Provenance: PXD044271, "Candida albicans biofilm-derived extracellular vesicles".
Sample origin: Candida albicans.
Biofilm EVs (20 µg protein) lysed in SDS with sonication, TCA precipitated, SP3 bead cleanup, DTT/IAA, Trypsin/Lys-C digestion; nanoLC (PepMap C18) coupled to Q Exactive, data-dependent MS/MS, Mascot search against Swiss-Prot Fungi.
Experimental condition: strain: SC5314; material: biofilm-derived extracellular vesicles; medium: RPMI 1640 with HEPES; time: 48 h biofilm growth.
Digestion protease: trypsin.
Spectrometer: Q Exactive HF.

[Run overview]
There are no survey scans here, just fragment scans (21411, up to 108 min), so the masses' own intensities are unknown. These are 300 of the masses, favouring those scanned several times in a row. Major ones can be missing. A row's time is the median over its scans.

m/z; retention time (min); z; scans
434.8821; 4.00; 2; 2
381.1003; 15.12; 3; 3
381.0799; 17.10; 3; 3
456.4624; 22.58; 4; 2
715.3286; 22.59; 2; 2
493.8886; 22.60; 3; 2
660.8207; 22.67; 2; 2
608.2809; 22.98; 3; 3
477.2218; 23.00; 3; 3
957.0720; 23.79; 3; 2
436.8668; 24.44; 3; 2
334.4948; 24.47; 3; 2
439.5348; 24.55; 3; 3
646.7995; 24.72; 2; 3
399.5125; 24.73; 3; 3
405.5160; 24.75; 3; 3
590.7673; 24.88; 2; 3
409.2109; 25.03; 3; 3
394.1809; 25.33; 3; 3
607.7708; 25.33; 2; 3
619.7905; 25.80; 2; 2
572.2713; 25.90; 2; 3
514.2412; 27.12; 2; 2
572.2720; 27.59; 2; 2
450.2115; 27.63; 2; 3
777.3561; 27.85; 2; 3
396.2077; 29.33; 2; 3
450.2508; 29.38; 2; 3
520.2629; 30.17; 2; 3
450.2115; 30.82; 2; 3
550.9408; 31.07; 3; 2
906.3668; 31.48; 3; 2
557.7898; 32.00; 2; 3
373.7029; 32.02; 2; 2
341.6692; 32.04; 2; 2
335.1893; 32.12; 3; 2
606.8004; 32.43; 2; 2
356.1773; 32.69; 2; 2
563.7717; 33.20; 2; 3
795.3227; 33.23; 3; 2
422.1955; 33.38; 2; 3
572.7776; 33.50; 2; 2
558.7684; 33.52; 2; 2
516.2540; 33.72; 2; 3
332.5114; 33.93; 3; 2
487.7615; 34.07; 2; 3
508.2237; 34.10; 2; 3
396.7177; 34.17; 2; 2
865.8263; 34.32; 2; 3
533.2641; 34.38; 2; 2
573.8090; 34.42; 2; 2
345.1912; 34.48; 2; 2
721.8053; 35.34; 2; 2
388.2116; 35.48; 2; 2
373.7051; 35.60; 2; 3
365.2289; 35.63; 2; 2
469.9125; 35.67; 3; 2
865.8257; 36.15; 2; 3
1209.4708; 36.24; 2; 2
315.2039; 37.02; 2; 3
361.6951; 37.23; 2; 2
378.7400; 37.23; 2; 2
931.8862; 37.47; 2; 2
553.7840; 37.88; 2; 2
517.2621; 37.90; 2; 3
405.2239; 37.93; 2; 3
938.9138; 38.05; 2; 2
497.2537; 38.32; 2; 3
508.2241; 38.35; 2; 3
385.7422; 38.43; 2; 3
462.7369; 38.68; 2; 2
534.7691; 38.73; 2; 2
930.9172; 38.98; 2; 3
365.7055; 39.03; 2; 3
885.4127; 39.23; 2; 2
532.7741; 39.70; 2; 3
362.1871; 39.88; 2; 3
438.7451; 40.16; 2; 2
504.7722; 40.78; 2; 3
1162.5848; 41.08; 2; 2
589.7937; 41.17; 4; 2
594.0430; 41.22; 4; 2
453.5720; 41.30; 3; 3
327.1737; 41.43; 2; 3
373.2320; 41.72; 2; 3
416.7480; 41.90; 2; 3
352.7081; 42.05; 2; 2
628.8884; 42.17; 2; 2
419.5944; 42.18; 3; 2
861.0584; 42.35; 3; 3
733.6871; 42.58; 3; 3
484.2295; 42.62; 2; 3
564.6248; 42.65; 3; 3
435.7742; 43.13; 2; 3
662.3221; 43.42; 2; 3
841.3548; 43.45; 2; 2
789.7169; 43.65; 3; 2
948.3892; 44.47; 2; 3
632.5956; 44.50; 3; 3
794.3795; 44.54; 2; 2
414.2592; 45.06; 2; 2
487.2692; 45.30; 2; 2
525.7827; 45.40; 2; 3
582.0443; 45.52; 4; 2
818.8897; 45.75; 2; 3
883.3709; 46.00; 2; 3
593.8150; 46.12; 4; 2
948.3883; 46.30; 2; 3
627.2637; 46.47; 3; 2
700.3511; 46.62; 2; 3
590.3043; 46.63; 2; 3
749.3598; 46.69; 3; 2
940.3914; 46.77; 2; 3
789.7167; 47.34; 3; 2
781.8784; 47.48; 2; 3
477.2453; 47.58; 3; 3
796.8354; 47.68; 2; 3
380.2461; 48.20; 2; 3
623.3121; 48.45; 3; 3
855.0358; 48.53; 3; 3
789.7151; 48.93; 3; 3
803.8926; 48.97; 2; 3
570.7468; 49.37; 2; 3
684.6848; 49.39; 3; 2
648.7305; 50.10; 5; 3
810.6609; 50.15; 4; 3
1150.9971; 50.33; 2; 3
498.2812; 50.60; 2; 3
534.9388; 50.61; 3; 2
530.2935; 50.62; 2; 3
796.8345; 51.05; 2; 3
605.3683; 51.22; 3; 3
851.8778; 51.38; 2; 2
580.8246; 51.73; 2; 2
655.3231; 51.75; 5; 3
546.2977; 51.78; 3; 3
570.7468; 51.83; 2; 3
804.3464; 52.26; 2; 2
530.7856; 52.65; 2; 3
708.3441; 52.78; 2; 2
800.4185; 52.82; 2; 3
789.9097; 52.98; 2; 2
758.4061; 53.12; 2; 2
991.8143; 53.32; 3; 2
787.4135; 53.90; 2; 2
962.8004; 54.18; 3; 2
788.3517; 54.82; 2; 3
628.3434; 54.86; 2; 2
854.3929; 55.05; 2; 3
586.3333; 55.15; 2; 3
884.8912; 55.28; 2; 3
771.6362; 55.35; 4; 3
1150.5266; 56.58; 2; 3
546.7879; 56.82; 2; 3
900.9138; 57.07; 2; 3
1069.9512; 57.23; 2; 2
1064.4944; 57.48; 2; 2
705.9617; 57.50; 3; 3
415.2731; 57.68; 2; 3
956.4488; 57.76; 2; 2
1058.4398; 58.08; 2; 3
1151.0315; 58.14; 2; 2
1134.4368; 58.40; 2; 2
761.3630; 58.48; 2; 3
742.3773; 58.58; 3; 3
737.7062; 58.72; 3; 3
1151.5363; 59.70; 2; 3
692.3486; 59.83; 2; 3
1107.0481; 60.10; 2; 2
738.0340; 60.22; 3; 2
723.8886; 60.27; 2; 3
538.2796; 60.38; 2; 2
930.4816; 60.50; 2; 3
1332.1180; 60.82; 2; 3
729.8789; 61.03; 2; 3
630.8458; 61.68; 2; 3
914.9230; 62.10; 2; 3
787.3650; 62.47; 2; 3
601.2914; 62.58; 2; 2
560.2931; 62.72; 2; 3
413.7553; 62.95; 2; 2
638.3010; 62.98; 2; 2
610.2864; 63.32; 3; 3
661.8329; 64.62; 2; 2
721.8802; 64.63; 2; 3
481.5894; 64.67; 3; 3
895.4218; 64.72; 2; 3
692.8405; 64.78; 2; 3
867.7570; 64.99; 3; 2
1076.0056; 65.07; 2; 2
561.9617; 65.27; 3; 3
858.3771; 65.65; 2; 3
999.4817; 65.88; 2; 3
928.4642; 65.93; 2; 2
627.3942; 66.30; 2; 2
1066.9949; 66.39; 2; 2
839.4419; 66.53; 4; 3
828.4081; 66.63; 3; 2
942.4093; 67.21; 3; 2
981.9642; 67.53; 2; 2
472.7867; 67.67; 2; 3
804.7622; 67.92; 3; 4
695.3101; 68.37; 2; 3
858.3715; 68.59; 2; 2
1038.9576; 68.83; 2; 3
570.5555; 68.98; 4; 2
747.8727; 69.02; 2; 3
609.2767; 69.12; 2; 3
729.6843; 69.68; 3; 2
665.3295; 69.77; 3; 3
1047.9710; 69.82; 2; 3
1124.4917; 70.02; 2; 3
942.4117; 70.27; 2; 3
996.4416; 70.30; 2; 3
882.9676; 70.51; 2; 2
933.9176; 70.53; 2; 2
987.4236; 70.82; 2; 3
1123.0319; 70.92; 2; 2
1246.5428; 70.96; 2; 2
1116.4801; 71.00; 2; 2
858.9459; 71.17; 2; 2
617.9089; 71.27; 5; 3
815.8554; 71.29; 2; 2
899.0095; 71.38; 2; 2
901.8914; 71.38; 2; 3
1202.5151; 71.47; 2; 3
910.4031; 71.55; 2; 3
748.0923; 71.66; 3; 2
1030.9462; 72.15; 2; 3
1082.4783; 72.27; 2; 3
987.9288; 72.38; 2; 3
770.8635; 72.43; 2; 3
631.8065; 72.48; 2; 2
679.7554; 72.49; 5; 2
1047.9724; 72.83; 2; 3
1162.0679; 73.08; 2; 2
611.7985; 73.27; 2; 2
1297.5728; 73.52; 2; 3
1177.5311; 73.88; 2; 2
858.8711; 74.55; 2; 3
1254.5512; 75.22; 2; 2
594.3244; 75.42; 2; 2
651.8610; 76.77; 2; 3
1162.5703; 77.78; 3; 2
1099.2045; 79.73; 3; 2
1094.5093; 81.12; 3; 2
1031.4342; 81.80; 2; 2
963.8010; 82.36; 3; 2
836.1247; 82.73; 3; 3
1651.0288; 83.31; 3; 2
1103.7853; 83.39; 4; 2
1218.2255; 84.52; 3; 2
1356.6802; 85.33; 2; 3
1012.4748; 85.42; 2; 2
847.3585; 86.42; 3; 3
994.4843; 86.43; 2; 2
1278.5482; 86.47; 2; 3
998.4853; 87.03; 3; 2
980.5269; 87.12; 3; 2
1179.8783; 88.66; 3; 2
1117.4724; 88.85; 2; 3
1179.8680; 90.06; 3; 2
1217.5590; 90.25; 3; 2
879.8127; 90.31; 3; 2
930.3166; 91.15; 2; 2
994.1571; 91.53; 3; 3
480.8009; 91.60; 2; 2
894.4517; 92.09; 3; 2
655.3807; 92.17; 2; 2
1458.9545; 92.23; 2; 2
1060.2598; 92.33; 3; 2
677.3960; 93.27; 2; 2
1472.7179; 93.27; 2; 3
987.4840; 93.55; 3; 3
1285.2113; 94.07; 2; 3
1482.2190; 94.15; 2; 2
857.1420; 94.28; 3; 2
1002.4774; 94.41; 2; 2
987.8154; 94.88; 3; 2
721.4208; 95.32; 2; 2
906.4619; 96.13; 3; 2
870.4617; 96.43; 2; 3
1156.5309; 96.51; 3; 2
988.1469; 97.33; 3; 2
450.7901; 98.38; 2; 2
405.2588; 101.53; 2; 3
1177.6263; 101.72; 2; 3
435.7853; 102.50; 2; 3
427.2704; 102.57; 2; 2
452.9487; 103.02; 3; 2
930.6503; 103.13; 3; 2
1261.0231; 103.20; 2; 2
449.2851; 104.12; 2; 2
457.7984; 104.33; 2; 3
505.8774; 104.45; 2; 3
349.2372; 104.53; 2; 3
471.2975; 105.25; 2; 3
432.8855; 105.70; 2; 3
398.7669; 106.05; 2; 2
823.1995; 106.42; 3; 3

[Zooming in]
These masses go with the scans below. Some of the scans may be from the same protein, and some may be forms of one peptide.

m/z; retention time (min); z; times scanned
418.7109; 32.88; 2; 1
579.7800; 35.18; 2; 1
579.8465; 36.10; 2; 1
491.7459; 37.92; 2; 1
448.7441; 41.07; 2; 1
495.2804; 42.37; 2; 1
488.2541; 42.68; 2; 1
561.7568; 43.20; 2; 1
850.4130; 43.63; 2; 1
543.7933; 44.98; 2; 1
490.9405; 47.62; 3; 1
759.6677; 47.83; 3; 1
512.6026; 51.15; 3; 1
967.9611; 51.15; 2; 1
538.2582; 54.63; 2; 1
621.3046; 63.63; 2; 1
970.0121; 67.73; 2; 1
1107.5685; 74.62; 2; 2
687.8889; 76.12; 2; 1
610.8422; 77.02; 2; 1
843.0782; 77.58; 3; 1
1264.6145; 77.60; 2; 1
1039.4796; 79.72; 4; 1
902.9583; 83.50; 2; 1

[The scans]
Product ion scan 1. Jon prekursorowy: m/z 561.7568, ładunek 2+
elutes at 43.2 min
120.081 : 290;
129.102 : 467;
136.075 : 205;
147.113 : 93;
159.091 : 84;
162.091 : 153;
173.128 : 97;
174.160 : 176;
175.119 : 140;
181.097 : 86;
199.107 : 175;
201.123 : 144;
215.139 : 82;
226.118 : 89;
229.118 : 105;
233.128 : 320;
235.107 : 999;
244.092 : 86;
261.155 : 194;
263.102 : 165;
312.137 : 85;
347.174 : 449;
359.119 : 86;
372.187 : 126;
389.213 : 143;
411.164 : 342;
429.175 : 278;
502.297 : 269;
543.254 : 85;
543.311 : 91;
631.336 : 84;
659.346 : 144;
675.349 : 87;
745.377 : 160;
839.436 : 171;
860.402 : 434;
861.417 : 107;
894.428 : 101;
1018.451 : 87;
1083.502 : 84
Putative IDs:
* DFDNELQNK, 0.99
From: MICOS complex subunit MIC60 (MIC60, Q5A044)
Fragment matches:
147.113	y1 +K
261.155	y2 +N
389.213	y3 +Q
502.297	y4 +L
631.336	y5 +E
745.377	y6 +N
860.402	y7 +D
263.102	b2 +DF
129.102	y1-H2O
372.187	y3-NH3
235.107	a2
359.119	int. DNE
120.081	imm(F)

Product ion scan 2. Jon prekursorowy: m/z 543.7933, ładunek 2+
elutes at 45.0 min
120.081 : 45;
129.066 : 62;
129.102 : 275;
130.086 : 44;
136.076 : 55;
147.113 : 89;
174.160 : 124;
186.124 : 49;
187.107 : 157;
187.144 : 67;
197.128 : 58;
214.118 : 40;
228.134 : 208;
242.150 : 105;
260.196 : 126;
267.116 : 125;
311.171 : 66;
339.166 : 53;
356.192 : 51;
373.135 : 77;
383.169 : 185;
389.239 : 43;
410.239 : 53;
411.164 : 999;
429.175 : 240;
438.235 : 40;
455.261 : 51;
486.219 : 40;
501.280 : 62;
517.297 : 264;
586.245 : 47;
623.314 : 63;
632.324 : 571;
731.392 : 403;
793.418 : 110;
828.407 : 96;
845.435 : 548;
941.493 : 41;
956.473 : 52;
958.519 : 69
Putative IDs:
* GALNVDGAELK, 0.99
From: protein disulfide-isomerase (PDI1, A0A1D8PR99)
Fragment matches:
147.113	y1 +K
260.196	y2 +L
389.239	y3 +E
517.297	y5 +GA
632.324	y6 +D
731.392	y7 +V
845.435	y8 +N
958.519	y9 +L
129.066	b2 +GA
242.150	b3 +L
356.192	b4 +N
455.261	b5 +V
129.102	y1-H2O
130.086	y1-NH3
828.407	y8-NH3
941.493	y9-NH3
339.166	b4-NH3
438.235	b5-NH3
186.124	int. NV-CO
214.118	int. NV
228.134	int. LN
373.135	int. DGAE

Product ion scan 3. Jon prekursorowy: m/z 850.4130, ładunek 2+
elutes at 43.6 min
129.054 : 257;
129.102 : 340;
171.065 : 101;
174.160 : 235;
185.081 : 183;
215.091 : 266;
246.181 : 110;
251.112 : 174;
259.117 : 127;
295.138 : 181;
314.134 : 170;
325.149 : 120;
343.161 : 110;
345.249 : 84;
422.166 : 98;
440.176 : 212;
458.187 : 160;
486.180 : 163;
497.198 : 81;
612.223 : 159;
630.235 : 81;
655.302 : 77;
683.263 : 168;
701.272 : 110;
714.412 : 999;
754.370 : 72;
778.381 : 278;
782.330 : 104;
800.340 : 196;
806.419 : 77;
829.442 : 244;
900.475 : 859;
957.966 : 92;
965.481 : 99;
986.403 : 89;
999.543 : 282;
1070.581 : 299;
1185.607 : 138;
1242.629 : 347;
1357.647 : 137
Putative IDs:
* SGPTDGDAVADPNSAVVK, 0.99
From: protein disulfide-isomerase (PDI1, A0A1D8PR99)
Fragment matches:
246.181	y2 +VK
345.249	y3 +V
714.412	y7
829.442	y8 +D
900.475	y9 +A
999.543	y10 +V
1070.581	y11 +A
1185.607	y12 +D
1242.629	y13 +G
1357.647	y14 +D
778.381	y16++ +PT
343.161	b4
458.187	b5 +D
630.235	b7 +GD
701.272	b8 +A
800.340	b9 +V
986.403	b11 +AD
129.102	y1-H2O
325.149	b4-H2O
440.176	b5-H2O
497.198	b6-H2O
612.223	b7-H2O
683.263	b8-H2O
782.330	b9-H2O
314.134	int. PTD
486.180	int. PTDGD

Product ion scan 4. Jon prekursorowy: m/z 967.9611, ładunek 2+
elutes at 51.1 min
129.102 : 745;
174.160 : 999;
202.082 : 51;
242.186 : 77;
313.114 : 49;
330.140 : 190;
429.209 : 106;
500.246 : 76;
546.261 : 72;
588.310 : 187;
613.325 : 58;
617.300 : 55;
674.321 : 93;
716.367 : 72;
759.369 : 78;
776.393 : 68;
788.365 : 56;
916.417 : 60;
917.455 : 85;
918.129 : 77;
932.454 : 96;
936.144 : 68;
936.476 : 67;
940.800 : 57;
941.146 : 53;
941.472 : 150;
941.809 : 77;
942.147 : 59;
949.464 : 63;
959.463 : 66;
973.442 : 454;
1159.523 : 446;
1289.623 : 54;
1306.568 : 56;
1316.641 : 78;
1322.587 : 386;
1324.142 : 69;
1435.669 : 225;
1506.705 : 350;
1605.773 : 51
Putative IDs:
* SNQVALYWGQNGAGGQER, 0.99
From: Chitinase 2 (CHT2, P40953)
Fragment matches:
546.261	y5
617.300	y6 +A
674.321	y7 +G
788.365	y8 +N
916.417	y9 +Q
973.442	y10 +G
1159.523	y11 +W
1322.587	y12 +Y
1435.669	y13 +L
1506.705	y14 +A
1605.773	y15 +V
202.082	b2 +SN
330.140	b3 +Q
429.209	b4 +V
500.246	b5 +A
613.325	b6 +L
776.393	b7 +Y
313.114	b3-NH3
759.369	b7-NH3

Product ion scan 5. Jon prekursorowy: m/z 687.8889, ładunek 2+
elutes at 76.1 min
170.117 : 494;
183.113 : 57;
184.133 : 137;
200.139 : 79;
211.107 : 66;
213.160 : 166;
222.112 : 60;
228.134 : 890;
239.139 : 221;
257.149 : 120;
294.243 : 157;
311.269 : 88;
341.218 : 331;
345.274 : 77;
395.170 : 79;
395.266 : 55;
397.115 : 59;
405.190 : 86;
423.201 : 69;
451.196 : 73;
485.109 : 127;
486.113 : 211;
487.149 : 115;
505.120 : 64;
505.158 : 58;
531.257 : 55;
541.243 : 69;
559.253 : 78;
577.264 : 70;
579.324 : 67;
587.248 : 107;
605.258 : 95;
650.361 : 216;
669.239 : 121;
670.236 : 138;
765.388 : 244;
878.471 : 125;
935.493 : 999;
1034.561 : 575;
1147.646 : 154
Putative IDs:
* LNIVGLDASLFGR, 0.99
From: protein disulfide-isomerase (PDI1, A0A1D8PR99)
Fragment matches:
579.324	y5
650.361	y6 +A
765.388	y7 +D
878.471	y8 +L
935.493	y9 +G
1034.561	y10 +V
1147.646	y11 +I
228.134	b2 +LN
341.218	b3 +I
211.107	b2-NH3
200.139	a2
213.160	int. IV

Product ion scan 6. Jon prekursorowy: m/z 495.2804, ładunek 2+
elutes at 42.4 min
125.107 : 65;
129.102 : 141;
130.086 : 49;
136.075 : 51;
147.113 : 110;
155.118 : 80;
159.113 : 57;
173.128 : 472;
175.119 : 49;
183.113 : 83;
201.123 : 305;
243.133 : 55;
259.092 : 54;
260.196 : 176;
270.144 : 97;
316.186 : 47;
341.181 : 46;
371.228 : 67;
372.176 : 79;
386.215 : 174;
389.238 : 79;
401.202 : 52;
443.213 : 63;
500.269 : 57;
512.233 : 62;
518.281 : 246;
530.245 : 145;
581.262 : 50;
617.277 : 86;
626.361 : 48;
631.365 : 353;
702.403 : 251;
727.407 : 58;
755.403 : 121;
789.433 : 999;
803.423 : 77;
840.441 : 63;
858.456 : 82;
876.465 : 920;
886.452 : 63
Putative IDs:
* LSSAIEEIK, 0.99
From: Chitinase 2 (CHT2, P40953)
Fragment matches:
147.113	y1 +K
260.196	y2 +I
389.238	y3 +E
518.281	y4 +E
631.365	y5 +I
316.186	y5++
702.403	y6 +A
789.433	y7 +S
876.465	y8 +S
201.123	b2 +LS
129.102	y1-H2O
130.086	y1-NH3
371.228	y3-H2O
500.269	y4-H2O
386.215	y7-H2O++
858.456	y8-H2O
183.113	b2-H2O
270.144	b3-H2O
341.181	b4-H2O
173.128	a2
243.133	int. IE
259.092	int. EE
372.176	int. IEE
401.202	int. SAIE
443.213	int. AIEE

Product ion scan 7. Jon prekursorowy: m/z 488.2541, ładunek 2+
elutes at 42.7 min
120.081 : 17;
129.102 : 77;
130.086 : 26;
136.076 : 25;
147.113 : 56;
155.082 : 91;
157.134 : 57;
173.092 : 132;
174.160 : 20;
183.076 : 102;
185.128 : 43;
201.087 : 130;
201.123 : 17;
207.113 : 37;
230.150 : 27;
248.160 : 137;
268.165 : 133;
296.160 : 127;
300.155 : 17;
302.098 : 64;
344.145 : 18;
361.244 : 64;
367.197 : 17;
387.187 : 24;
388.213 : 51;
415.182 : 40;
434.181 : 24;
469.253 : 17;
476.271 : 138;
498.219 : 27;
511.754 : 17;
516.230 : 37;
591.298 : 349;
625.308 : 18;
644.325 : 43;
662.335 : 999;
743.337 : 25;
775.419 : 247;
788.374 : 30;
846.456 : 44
Putative IDs:
* EAIADDLTK, 0.99
From: protein disulfide-isomerase (PDI1, A0A1D8PR99)
Fragment matches:
147.113	y1 +K
248.160	y2 +T
361.244	y3 +L
476.271	y4 +D
591.298	y5 +D
662.335	y6 +A
775.419	y7 +I
388.213	y7++
846.456	y8 +A
201.087	b2 +EA
129.102	y1-H2O
130.086	y1-NH3
230.150	y2-H2O
644.325	y6-H2O
183.076	b2-H2O
296.160	b3-H2O
367.197	b4-H2O
173.092	a2
157.134	int. AI-CO
185.128	int. AI
300.155	int. IAD
302.098	int. ADD
344.145	int. DDL
415.182	int. IADD

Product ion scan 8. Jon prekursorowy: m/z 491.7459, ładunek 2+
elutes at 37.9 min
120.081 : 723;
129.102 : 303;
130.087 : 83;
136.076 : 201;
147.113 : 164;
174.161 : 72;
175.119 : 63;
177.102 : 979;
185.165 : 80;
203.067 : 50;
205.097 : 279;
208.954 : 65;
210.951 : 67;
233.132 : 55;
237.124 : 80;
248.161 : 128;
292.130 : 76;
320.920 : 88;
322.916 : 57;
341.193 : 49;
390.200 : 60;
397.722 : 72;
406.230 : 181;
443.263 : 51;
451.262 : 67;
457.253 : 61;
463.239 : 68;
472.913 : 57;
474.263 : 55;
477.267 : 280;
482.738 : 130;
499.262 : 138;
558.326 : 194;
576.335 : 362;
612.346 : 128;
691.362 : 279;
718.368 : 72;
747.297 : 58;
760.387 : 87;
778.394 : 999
Putative IDs:
* GFSDVASATK, 0.99
From: Chitinase 2 (CHT2, P40953)
Fragment matches:
147.113	y1 +K
248.161	y2 +T
406.230	y4 +SA
477.267	y5 +A
576.335	y6 +V
691.362	y7 +D
778.394	y8 +S
463.239	y9++ +F
205.097	b2 +GF
292.130	b3 +S
129.102	y1-H2O
130.087	y1-NH3
558.326	y6-H2O
760.387	y8-H2O
177.102	a2
482.738	p-H2O++
203.067	int. SD
120.081	imm(F)

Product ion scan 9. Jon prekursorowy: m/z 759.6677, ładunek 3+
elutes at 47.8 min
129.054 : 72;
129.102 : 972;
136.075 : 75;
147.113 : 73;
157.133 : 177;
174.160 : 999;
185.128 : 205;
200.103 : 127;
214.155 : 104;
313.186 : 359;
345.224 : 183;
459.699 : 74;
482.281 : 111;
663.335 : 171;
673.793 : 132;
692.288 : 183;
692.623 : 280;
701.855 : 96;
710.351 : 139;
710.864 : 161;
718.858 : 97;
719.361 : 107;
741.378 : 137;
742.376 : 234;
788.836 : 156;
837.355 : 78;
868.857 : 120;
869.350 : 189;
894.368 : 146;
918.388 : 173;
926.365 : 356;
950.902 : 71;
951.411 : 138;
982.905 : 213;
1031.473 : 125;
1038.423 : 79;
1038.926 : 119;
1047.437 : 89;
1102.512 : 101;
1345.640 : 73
Putative IDs:
* LAQIDC[Carbamidomethyl]TEDEALC[Carbamidomethyl]M[Oxidation]EHGIR, 0.99
From: protein disulfide-isomerase (PDI1, A0A1D8PR99)
Fragment matches:
345.224	y3 +GIR
482.281	y4 +H
918.388	y7 +C[Carbamidomethyl]M[Oxidation]E
459.699	y7++
1031.473	y8 +L
1102.512	y9 +A
673.793	y11++ +DE
788.836	y13++ +TE
868.857	y14++ +C[Carbamidomethyl]
926.365	y15++ +D
982.905	y16++ +I
185.128	b2 +LA
313.186	b3 +Q
894.368	y15-CH4SO++
950.902	y16-CH4SO++
1038.423	y17-NH3++
157.133	a2
951.411	y16-CH4SO++ isotope
1038.926	y17-NH3++ isotope

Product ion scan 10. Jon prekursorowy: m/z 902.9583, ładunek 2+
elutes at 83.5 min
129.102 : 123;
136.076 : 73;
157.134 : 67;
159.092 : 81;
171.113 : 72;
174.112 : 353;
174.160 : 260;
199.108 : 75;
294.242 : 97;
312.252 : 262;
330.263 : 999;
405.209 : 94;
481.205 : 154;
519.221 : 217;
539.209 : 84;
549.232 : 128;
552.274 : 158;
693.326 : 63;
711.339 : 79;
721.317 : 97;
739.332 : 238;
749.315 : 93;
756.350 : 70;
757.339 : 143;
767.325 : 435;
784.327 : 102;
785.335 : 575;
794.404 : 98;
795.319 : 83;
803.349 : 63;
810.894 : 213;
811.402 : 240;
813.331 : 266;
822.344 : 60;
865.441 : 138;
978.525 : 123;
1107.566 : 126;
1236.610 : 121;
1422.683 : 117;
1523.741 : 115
Putative IDs:
* LAPTWEELAEIFGSNK, 0.99
From: protein disulfide-isomerase (PDI1, A0A1D8PR99)
Fragment matches:
405.209	y4
552.274	y5 +F
794.404	y7 +EI
865.441	y8 +A
978.525	y9 +L
1107.566	y10 +E
1236.610	y11 +E
1422.683	y12 +W
1523.741	y13 +T
810.894	y14++ +P
129.102	y1-H2O
157.134	a2
756.350	int. PTWEEL
159.092	imm(W)
811.402	y14++ isotope

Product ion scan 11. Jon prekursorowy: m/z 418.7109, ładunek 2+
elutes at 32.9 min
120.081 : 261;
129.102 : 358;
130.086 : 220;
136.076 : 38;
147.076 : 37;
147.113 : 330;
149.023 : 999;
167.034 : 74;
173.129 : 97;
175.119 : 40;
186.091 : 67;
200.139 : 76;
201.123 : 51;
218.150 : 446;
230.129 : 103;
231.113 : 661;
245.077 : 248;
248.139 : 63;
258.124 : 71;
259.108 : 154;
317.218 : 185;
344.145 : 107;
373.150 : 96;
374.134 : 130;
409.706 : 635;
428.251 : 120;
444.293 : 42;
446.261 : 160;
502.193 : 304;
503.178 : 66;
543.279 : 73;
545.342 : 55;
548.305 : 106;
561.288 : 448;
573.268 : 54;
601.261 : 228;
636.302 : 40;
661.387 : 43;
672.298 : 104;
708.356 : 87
Putative IDs:
* QFDEVAK, 0.99
From: protein disulfide-isomerase (PDI1, A0A1D8PR99)
Fragment matches:
147.113	y1 +K
218.150	y2 +A
317.218	y3 +V
446.261	y4 +E
561.288	y5 +D
708.356	y6 +F
129.102	y1-H2O
130.086	y1-NH3
200.139	y2-H2O
201.123	y2-NH3
428.251	y4-H2O
543.279	y5-H2O
258.124	b2-H2O
259.108	b2-NH3
373.150	b3-H2O
374.134	b3-NH3
502.193	b4-H2O
503.178	b4-NH3
601.261	b5-H2O
672.298	b6-H2O
248.139	a2
409.706	p-H2O++
245.077	int. DE
344.145	int. DEV
120.081	imm(F)

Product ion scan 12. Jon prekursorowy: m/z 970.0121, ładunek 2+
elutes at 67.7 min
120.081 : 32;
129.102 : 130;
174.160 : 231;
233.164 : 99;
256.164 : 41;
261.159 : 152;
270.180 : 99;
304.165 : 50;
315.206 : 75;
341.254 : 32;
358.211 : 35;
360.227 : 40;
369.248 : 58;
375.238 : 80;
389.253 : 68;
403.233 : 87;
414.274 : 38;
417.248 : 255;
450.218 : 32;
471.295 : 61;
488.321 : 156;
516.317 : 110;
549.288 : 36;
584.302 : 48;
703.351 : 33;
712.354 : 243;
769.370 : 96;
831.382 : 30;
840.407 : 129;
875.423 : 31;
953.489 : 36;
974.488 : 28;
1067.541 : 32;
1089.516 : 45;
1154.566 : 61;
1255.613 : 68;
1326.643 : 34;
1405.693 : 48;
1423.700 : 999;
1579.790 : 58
Putative IDs:
* LFVGVPATSNIAGYVDTSK, 0.99
From: Chitinase 2 (CHT2, P40953)
Fragment matches:
450.218	y4
549.288	y5 +V
712.354	y6 +Y
769.370	y7 +G
840.407	y8 +A
953.489	y9 +I
1067.541	y10 +N
1154.566	y11 +S
1255.613	y12 +T
1326.643	y13 +A
1423.700	y14 +P
1579.790	y16 +GV
261.159	b2 +LF
360.227	b3 +V
417.248	b4 +G
516.317	b5 +V
129.102	y1-H2O
1405.693	y14-H2O
703.351	y14-H2O++
233.164	a2
389.253	a4
488.321	a5
256.164	int. VGV
304.165	int. FVG
403.233	int. FVGV
584.302	int. PATSNI
120.081	imm(F)

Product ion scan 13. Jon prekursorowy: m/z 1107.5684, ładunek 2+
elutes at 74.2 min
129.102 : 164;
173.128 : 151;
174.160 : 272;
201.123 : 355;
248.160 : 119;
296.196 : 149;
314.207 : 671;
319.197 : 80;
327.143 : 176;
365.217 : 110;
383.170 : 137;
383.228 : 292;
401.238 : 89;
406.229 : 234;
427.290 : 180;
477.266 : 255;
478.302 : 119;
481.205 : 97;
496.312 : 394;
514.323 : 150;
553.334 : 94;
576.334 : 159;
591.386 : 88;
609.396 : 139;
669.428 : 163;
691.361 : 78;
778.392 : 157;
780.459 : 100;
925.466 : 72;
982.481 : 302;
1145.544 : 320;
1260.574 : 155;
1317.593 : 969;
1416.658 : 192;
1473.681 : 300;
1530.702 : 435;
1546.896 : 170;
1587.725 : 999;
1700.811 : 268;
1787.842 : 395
Compared with scan 8, this peptide measures about 1231.64 Da heavier. Shared peaks include that scan's y2, y4, y5, y6, y7 and y8.
Putative IDs:
* TVLLSLGGGVGDYGFSDVASATK, 0.99
From: Chitinase 2 (CHT2, P40953)
Fragment matches:
248.160	y2 +TK
319.197	y3 +A
406.229	y4 +S
477.266	y5 +A
576.334	y6 +V
691.361	y7 +D
778.392	y8 +S
925.466	y9 +F
982.481	y10 +G
1145.544	y11 +Y
1260.574	y12 +D
1317.593	y13 +G
1416.658	y14 +V
1473.681	y15 +G
1530.702	y16 +G
1587.725	y17 +G
1700.811	y18 +L
1787.842	y19 +S
201.123	b2 +TV
314.207	b3 +L
427.290	b4 +L
514.323	b5 +S
129.102	y1-H2O
296.196	b3-H2O
496.312	b5-H2O
609.396	b6-H2O
780.459	b9-H2O
173.128	a2

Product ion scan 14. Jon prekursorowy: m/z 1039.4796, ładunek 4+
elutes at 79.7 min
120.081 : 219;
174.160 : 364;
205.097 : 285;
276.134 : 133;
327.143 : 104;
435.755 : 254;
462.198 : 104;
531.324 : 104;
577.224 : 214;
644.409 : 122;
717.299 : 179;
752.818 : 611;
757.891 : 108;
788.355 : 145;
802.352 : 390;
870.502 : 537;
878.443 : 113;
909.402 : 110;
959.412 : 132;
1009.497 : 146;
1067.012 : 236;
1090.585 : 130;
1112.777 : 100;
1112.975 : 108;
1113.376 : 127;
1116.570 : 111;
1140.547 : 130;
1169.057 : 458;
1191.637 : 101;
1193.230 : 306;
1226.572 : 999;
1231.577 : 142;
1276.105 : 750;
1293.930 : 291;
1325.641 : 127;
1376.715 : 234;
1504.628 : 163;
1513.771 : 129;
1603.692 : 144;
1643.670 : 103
Putative IDs:
* FGAGEDPERPFDDAVVDGFDFDIEHGGATGYPELATALR isolated at M+1, 0.99
From: Chitinase 2 (CHT2, P40953)
Fragment matches:
531.324	y5
644.409	y6 +L
870.502	y8 +PE
435.755	y8++
1090.585	y10 +GY
1191.637	y11 +T
1376.715	y14 +GGA
1513.771	y15 +H
1009.497	y19++
1067.012	y20++ +D
1140.547	y21++ +F
1169.057	y22++ +G
1226.572	y23++ +D
1276.105	y24++ +V
1325.641	y25++ +V
1193.230	y33+++
1231.577	y34+++ +D
205.097	b2 +FG
276.134	b3 +A
462.198	b5 +GE
577.224	b6 +D
959.412	b9 +PER
717.299	b13++
1504.628	b14 +A
752.818	b14++
1603.692	b15 +V
802.352	b15++
909.402	b17++ +VD
120.081	imm(F)

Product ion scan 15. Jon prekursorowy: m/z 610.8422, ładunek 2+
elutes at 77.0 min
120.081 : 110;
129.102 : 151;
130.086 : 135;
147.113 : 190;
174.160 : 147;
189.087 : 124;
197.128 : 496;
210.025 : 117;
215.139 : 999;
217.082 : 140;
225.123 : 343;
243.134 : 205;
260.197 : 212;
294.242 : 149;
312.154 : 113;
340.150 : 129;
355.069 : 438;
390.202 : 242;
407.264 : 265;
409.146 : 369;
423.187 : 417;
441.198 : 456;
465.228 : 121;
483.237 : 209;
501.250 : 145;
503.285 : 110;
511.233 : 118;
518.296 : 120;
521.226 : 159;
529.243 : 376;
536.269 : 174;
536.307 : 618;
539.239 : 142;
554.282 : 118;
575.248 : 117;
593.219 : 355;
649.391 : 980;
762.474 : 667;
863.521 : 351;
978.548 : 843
Putative IDs:
* ELDTLIEFIK, 0.99
From: protein disulfide-isomerase (PDI1, A0A1D8PR99)
Fragment matches:
147.113	y1 +K
260.197	y2 +I
407.264	y3 +F
536.307	y4 +E
649.391	y5 +I
762.474	y6 +L
863.521	y7 +T
978.548	y8 +D
243.134	b2 +EL
129.102	y1-H2O
130.086	y1-NH3
518.296	y4-H2O
225.123	b2-H2O
340.150	b3-H2O
441.198	b4-H2O
554.282	b5-H2O
215.139	a2
189.087	int. DT-CO
217.082	int. DT
390.202	int. IEF
503.285	int. LIEF
120.081	imm(F)

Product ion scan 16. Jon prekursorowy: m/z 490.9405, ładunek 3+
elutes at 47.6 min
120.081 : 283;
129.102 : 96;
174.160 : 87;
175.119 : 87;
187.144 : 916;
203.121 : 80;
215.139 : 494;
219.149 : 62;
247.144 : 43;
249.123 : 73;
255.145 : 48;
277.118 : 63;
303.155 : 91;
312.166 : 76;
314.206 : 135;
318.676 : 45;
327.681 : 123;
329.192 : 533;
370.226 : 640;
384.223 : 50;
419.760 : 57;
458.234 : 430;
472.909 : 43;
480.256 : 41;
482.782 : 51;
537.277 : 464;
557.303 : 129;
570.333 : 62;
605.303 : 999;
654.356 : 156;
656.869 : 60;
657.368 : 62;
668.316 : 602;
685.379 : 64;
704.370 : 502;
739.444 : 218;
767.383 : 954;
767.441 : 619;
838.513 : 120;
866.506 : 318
Putative IDs:
* TGIREPIVFEGPR, 0.99
From: protein disulfide-isomerase (PDI1, A0A1D8PR99)
Fragment matches:
175.119	y1 +R
329.192	y3 +GP
458.234	y4 +E
605.303	y5 +F
303.155	y5++
704.370	y6 +V
656.869	y11++
685.379	y12++ +G
557.303	b5
654.356	b6 +P
327.681	b6++
767.441	b7 +I
384.223	b7++
866.506	b8 +V
255.145	y2-NH3
312.166	y3-NH3
318.676	b6-H2O++
739.444	a7
838.513	a8
219.149	int. VF-CO
247.144	int. VF
249.123	int. FE-CO
277.118	int. FE
120.081	imm(F)
657.368	y11++ isotope

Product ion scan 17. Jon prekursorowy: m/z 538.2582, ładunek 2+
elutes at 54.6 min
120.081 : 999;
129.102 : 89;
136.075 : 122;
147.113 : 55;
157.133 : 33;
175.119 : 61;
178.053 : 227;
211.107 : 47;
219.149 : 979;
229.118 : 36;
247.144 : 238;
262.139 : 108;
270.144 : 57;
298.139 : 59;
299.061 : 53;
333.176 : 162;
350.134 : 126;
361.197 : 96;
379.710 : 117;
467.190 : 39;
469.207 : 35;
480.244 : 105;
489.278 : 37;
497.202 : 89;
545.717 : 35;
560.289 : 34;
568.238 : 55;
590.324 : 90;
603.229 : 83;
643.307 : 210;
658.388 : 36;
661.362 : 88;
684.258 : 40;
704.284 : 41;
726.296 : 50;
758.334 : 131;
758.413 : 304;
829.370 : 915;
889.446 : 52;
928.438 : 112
Putative IDs:
* FVADYFADK, 0.99
From: protein disulfide-isomerase (PDI1, A0A1D8PR99)
Fragment matches:
147.113	y1 +K
262.139	y2 +D
333.176	y3 +A
480.244	y4 +F
643.307	y5 +Y
758.334	y6 +D
829.370	y7 +A
928.438	y8 +V
247.144	b2 +FV
129.102	y1-H2O
219.149	a2
350.134	int. ADY
497.202	int. ADYF
120.081	imm(F)
136.075	imm(Y)

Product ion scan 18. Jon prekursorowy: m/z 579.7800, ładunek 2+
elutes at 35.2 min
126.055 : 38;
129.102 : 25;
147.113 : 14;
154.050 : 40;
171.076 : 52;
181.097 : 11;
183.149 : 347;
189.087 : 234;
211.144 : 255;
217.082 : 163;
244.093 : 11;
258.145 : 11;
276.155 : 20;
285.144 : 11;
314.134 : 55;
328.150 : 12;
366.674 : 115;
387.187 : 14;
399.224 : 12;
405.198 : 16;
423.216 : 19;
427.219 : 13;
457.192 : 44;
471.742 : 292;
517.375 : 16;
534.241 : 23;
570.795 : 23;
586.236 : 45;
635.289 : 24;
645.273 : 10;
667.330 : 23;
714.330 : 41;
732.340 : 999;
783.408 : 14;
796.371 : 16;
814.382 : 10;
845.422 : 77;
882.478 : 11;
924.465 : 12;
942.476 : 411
Putative IDs:
* SEPLPTEEEK, 0.99
From: protein disulfide-isomerase (PDI1, A0A1D8PR99)
Fragment matches:
147.113	y1 +K
276.155	y2 +E
405.198	y3 +E
534.241	y4 +E
635.289	y5 +T
732.340	y6 +P
366.674	y6++
845.422	y7 +L
423.216	y7++
942.476	y8 +P
471.742	y8++
217.082	b2 +SE
314.134	b3 +P
427.219	b4 +L
129.102	y1-H2O
258.145	y2-H2O
387.187	y3-H2O
714.330	y6-H2O
924.465	y8-H2O
189.087	a2
399.224	a4
183.149	int. PL-CO
211.144	int. PL
328.150	int. PTE
457.192	int. PTEE
586.236	int. PTEEE
667.330	int. PLPTEE

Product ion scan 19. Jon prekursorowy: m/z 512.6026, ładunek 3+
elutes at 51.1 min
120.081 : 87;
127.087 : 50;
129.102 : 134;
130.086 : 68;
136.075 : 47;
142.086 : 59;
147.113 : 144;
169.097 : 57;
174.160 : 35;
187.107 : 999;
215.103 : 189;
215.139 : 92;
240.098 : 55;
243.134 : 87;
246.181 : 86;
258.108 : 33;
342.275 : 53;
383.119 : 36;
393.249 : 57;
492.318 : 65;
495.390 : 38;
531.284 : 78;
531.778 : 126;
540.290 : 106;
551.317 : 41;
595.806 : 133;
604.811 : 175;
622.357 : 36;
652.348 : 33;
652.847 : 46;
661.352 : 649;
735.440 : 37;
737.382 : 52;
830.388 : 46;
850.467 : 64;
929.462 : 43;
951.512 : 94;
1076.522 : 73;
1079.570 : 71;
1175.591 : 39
Putative IDs:
* DVLEQTDKDVFVK, 0.99
From: protein disulfide-isomerase (PDI1, A0A1D8PR99)
Fragment matches:
147.113	y1 +K
246.181	y2 +V
393.249	y3 +F
492.318	y4 +V
735.440	y6 +KD
850.467	y7 +D
951.512	y8 +T
1079.570	y9 +Q
540.290	y9++
604.811	y10++ +E
661.352	y11++ +L
215.103	b2 +DV
929.462	b8
129.102	y1-H2O
130.086	y1-NH3
531.284	y9-H2O++
531.778	y9-NH3++
595.806	y10-H2O++
652.348	y11-H2O++
187.107	a2
215.139	int. LE-CO
240.098	int. EQ-H2O
243.134	int. LE
258.108	int. EQ
120.081	imm(F)
652.847	y11-H2O++ isotope

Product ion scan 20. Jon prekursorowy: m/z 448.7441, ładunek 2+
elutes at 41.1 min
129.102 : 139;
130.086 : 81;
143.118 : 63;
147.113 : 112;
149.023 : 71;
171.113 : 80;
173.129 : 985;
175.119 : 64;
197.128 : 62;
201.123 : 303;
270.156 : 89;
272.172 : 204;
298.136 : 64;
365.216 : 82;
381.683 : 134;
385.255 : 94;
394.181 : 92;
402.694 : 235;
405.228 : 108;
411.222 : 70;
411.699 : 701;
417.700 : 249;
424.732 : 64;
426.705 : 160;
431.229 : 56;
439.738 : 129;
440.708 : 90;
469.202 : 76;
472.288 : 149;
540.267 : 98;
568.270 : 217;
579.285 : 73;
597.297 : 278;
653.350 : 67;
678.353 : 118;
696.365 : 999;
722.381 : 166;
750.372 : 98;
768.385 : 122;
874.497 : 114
Putative IDs: unknown

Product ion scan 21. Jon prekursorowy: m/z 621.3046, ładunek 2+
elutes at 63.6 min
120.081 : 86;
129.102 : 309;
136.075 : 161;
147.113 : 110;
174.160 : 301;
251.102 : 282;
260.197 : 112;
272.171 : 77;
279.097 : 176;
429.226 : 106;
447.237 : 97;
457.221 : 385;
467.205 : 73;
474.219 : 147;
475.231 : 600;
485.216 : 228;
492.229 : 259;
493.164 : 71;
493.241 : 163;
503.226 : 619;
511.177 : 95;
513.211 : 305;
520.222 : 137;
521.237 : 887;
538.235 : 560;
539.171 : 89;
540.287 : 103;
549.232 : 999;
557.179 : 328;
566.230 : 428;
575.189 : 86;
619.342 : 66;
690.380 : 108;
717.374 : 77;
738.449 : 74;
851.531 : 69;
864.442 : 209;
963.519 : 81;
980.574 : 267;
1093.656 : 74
Putative IDs:
* DYVFINVEDK, 0.90
From: protein disulfide-isomerase (PDI1, A0A1D8PR99)
Fragment matches:
147.113	y1 +K
717.374	y6
864.442	y7 +F
963.519	y8 +V
279.097	b2 +DY
129.102	y1-H2O
251.102	a2
120.081	imm(F)
136.075	imm(Y)

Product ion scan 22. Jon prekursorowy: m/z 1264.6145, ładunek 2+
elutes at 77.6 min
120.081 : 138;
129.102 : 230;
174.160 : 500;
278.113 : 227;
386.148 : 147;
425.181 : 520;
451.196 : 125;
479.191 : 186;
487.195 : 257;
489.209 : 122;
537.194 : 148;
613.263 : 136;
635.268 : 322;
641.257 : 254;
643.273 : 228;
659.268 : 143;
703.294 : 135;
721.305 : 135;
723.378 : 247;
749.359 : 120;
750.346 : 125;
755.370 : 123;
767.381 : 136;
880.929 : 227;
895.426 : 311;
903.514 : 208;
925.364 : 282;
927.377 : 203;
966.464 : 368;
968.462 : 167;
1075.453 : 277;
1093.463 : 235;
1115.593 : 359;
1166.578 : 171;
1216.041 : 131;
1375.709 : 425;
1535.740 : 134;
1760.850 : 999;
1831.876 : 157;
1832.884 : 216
Putative IDs:
* NYFLSAAPQC[Carbamidomethyl]PYPDASLGDLLSK isolated at M+1, 0.90
From: Chitinase 2 (CHT2, P40953)
Fragment matches:
903.514	y9
1115.593	y11 +PD
1375.709	y13 +PY
1535.740	y14 +C[Carbamidomethyl]
1760.850	y16 +PQ
880.929	y16++
1831.876	y17 +A
278.113	b2 +NY
425.181	b3 +F
129.102	y1-H2O
749.359	b7-H2O
750.346	b7-NH3
386.148	int. PQC[Carbamidomethyl]
120.081	imm(F)
1832.884	y17 isotope

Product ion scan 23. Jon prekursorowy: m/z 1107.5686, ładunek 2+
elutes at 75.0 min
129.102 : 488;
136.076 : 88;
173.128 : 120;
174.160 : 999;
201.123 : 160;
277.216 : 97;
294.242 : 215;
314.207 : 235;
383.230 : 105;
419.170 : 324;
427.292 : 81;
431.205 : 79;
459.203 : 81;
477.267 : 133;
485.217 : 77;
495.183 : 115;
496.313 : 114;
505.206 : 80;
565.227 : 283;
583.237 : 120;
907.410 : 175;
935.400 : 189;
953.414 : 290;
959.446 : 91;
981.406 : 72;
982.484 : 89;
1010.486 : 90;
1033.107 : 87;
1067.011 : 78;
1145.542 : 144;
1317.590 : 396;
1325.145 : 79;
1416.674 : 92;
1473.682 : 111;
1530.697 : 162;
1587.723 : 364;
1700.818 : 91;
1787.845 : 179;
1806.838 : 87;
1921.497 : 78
The same precursor as scan 13. The peaks in common include that scan's y11, y13, y14, y15, y16, y17, y18 and y19.
Putative IDs:
* TVLLSLGGGVGDYGFSDVASATK, 0.99
From: Chitinase 2 (CHT2, P40953)
Fragment matches:
477.267	y5
982.484	y10
1145.542	y11 +Y
1317.590	y13 +GD
1416.674	y14 +V
1473.682	y15 +G
1530.697	y16 +G
1587.723	y17 +G
1700.818	y18 +L
1787.845	y19 +S
201.123	b2 +TV
314.207	b3 +L
427.292	b4 +L
129.102	y1-H2O
496.313	b5-H2O
173.128	a2
136.076	imm(Y)

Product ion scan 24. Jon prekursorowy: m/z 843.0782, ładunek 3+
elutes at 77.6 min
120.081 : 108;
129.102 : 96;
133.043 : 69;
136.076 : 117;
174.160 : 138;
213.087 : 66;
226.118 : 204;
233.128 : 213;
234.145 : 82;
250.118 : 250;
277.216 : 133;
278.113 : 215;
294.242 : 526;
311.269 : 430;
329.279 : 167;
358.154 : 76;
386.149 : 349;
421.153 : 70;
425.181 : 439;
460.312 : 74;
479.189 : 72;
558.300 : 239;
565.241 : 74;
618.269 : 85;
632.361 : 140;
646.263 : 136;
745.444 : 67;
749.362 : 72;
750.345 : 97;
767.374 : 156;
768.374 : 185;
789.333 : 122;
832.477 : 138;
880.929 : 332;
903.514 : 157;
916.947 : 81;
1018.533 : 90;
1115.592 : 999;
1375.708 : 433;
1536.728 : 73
Putative IDs:
* NYFLSAAPQC[Carbamidomethyl]PYPDASLGDLLSK, 0.99
From: Chitinase 2 (CHT2, P40953)
Fragment matches:
234.145	y2 +SK
460.312	y4 +LL
632.361	y6 +GD
745.444	y7 +L
832.477	y8 +S
903.514	y9 +A
1018.533	y10 +D
1115.592	y11 +P
558.300	y11++
1375.708	y13 +PY
768.374	y14++ +C[Carbamidomethyl]
880.929	y16++ +PQ
278.113	b2 +NY
425.181	b3 +F
767.374	b7
129.102	y1-H2O
749.362	b7-H2O
750.345	b7-NH3
250.118	a2
213.087	int. PD
226.118	int. PQ
386.149	int. PQC[Carbamidomethyl]
421.153	int. C[Carbamidomethyl]PY
646.263	int. PQC[Carbamidomethyl]PY
120.081	imm(F)
133.043	imm(C(cam))
136.076	imm(Y)

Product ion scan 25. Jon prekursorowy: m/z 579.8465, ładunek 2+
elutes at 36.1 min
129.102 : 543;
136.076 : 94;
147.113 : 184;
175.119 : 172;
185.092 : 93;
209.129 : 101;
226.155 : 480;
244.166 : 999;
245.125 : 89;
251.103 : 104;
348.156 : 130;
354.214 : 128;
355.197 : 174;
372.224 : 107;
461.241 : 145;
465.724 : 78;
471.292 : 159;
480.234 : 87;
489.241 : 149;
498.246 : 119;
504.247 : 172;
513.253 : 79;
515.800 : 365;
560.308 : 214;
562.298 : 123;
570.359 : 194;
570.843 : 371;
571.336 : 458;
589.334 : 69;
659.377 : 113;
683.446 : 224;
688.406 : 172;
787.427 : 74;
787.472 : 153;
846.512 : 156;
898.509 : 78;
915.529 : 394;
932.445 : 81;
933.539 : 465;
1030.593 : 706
Putative IDs:
* KPSYLVVQPK, 0.99
From: protein disulfide-isomerase (PDI1, A0A1D8PR99)
Fragment matches:
147.113	y1 +K
244.166	y2 +P
372.224	y3 +Q
471.292	y4 +V
570.359	y5 +V
683.446	y6 +L
846.512	y7 +Y
933.539	y8 +S
1030.593	y9 +P
515.800	y9++
226.155	b2 +KP
589.334	b5 +SYL
688.406	b6 +V
787.472	b7 +V
915.529	b8 +Q
129.102	y1-H2O
354.214	y3-H2O
355.197	y3-NH3
209.129	b2-NH3
898.509	b8-NH3
570.843	p-H2O++
571.336	p-NH3++
185.092	int. PS
251.103	int. SY
348.156	int. PSY
461.241	int. PSYL
560.308	int. PSYLV
659.377	int. PSYLVV
136.076	imm(Y)

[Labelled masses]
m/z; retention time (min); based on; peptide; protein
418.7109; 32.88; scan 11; QFDEVAK; PDI1
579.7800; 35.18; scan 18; SEPLPTEEEK; PDI1
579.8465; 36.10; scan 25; KPSYLVVQPK; PDI1
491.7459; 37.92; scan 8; GFSDVASATK; CHT2
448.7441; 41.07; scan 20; unassigned; -
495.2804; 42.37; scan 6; LSSAIEEIK; CHT2
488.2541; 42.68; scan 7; EAIADDLTK; PDI1
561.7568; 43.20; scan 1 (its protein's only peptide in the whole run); DFDNELQNK; MIC60 (rests on one peptide)
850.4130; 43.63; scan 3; SGPTDGDAVADPNSAVVK; PDI1
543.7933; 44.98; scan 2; GALNVDGAELK; PDI1
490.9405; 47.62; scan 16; TGIREPIVFEGPR; PDI1
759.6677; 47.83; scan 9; LAQIDC[Carbamidomethyl]TEDEALC[Carbamidomethyl]M[Oxidation]EHGIR; PDI1
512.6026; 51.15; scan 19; DVLEQTDKDVFVK; PDI1
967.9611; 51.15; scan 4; SNQVALYWGQNGAGGQER; CHT2
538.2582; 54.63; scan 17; FVADYFADK; PDI1
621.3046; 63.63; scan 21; DYVFINVEDK; PDI1
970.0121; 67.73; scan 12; LFVGVPATSNIAGYVDTSK; CHT2
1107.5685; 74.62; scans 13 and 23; TVLLSLGGGVGDYGFSDVASATK; CHT2
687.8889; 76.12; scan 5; LNIVGLDASLFGR; PDI1
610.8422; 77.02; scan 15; ELDTLIEFIK; PDI1
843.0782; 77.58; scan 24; NYFLSAAPQC[Carbamidomethyl]PYPDASLGDLLSK; CHT2
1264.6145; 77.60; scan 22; NYFLSAAPQC[Carbamidomethyl]PYPDASLGDLLSK isolated at M+1; CHT2
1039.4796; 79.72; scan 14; FGAGEDPERPFDDAVVDGFDFDIEHGGATGYPELATALR isolated at M+1; CHT2
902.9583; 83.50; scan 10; LAPTWEELAEIFGSNK; PDI1

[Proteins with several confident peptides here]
- Scans 2, 3, 5, 7, 9, 10, 11, 15, 16, 17, 18, 19, 21 and 25: 14 peptides of protein disulfide-isomerase (PDI1, A0A1D8PR99). These scans cover residues 24-41, 92-110, 194-203, 222-238, 291-299, 308-320, 365-373, 380-389, 404-416, 428-443, 485-507 and 510-520 of its 559 residues.
- Scans 4, 6, 8, 12, 13, 14, 22, 23 and 24: 7 peptides of Chitinase 2 (CHT2, P40953). These scans cover residues 22-39, 99-121, 130-168, 178-200 and 240-267 of its 583 residues.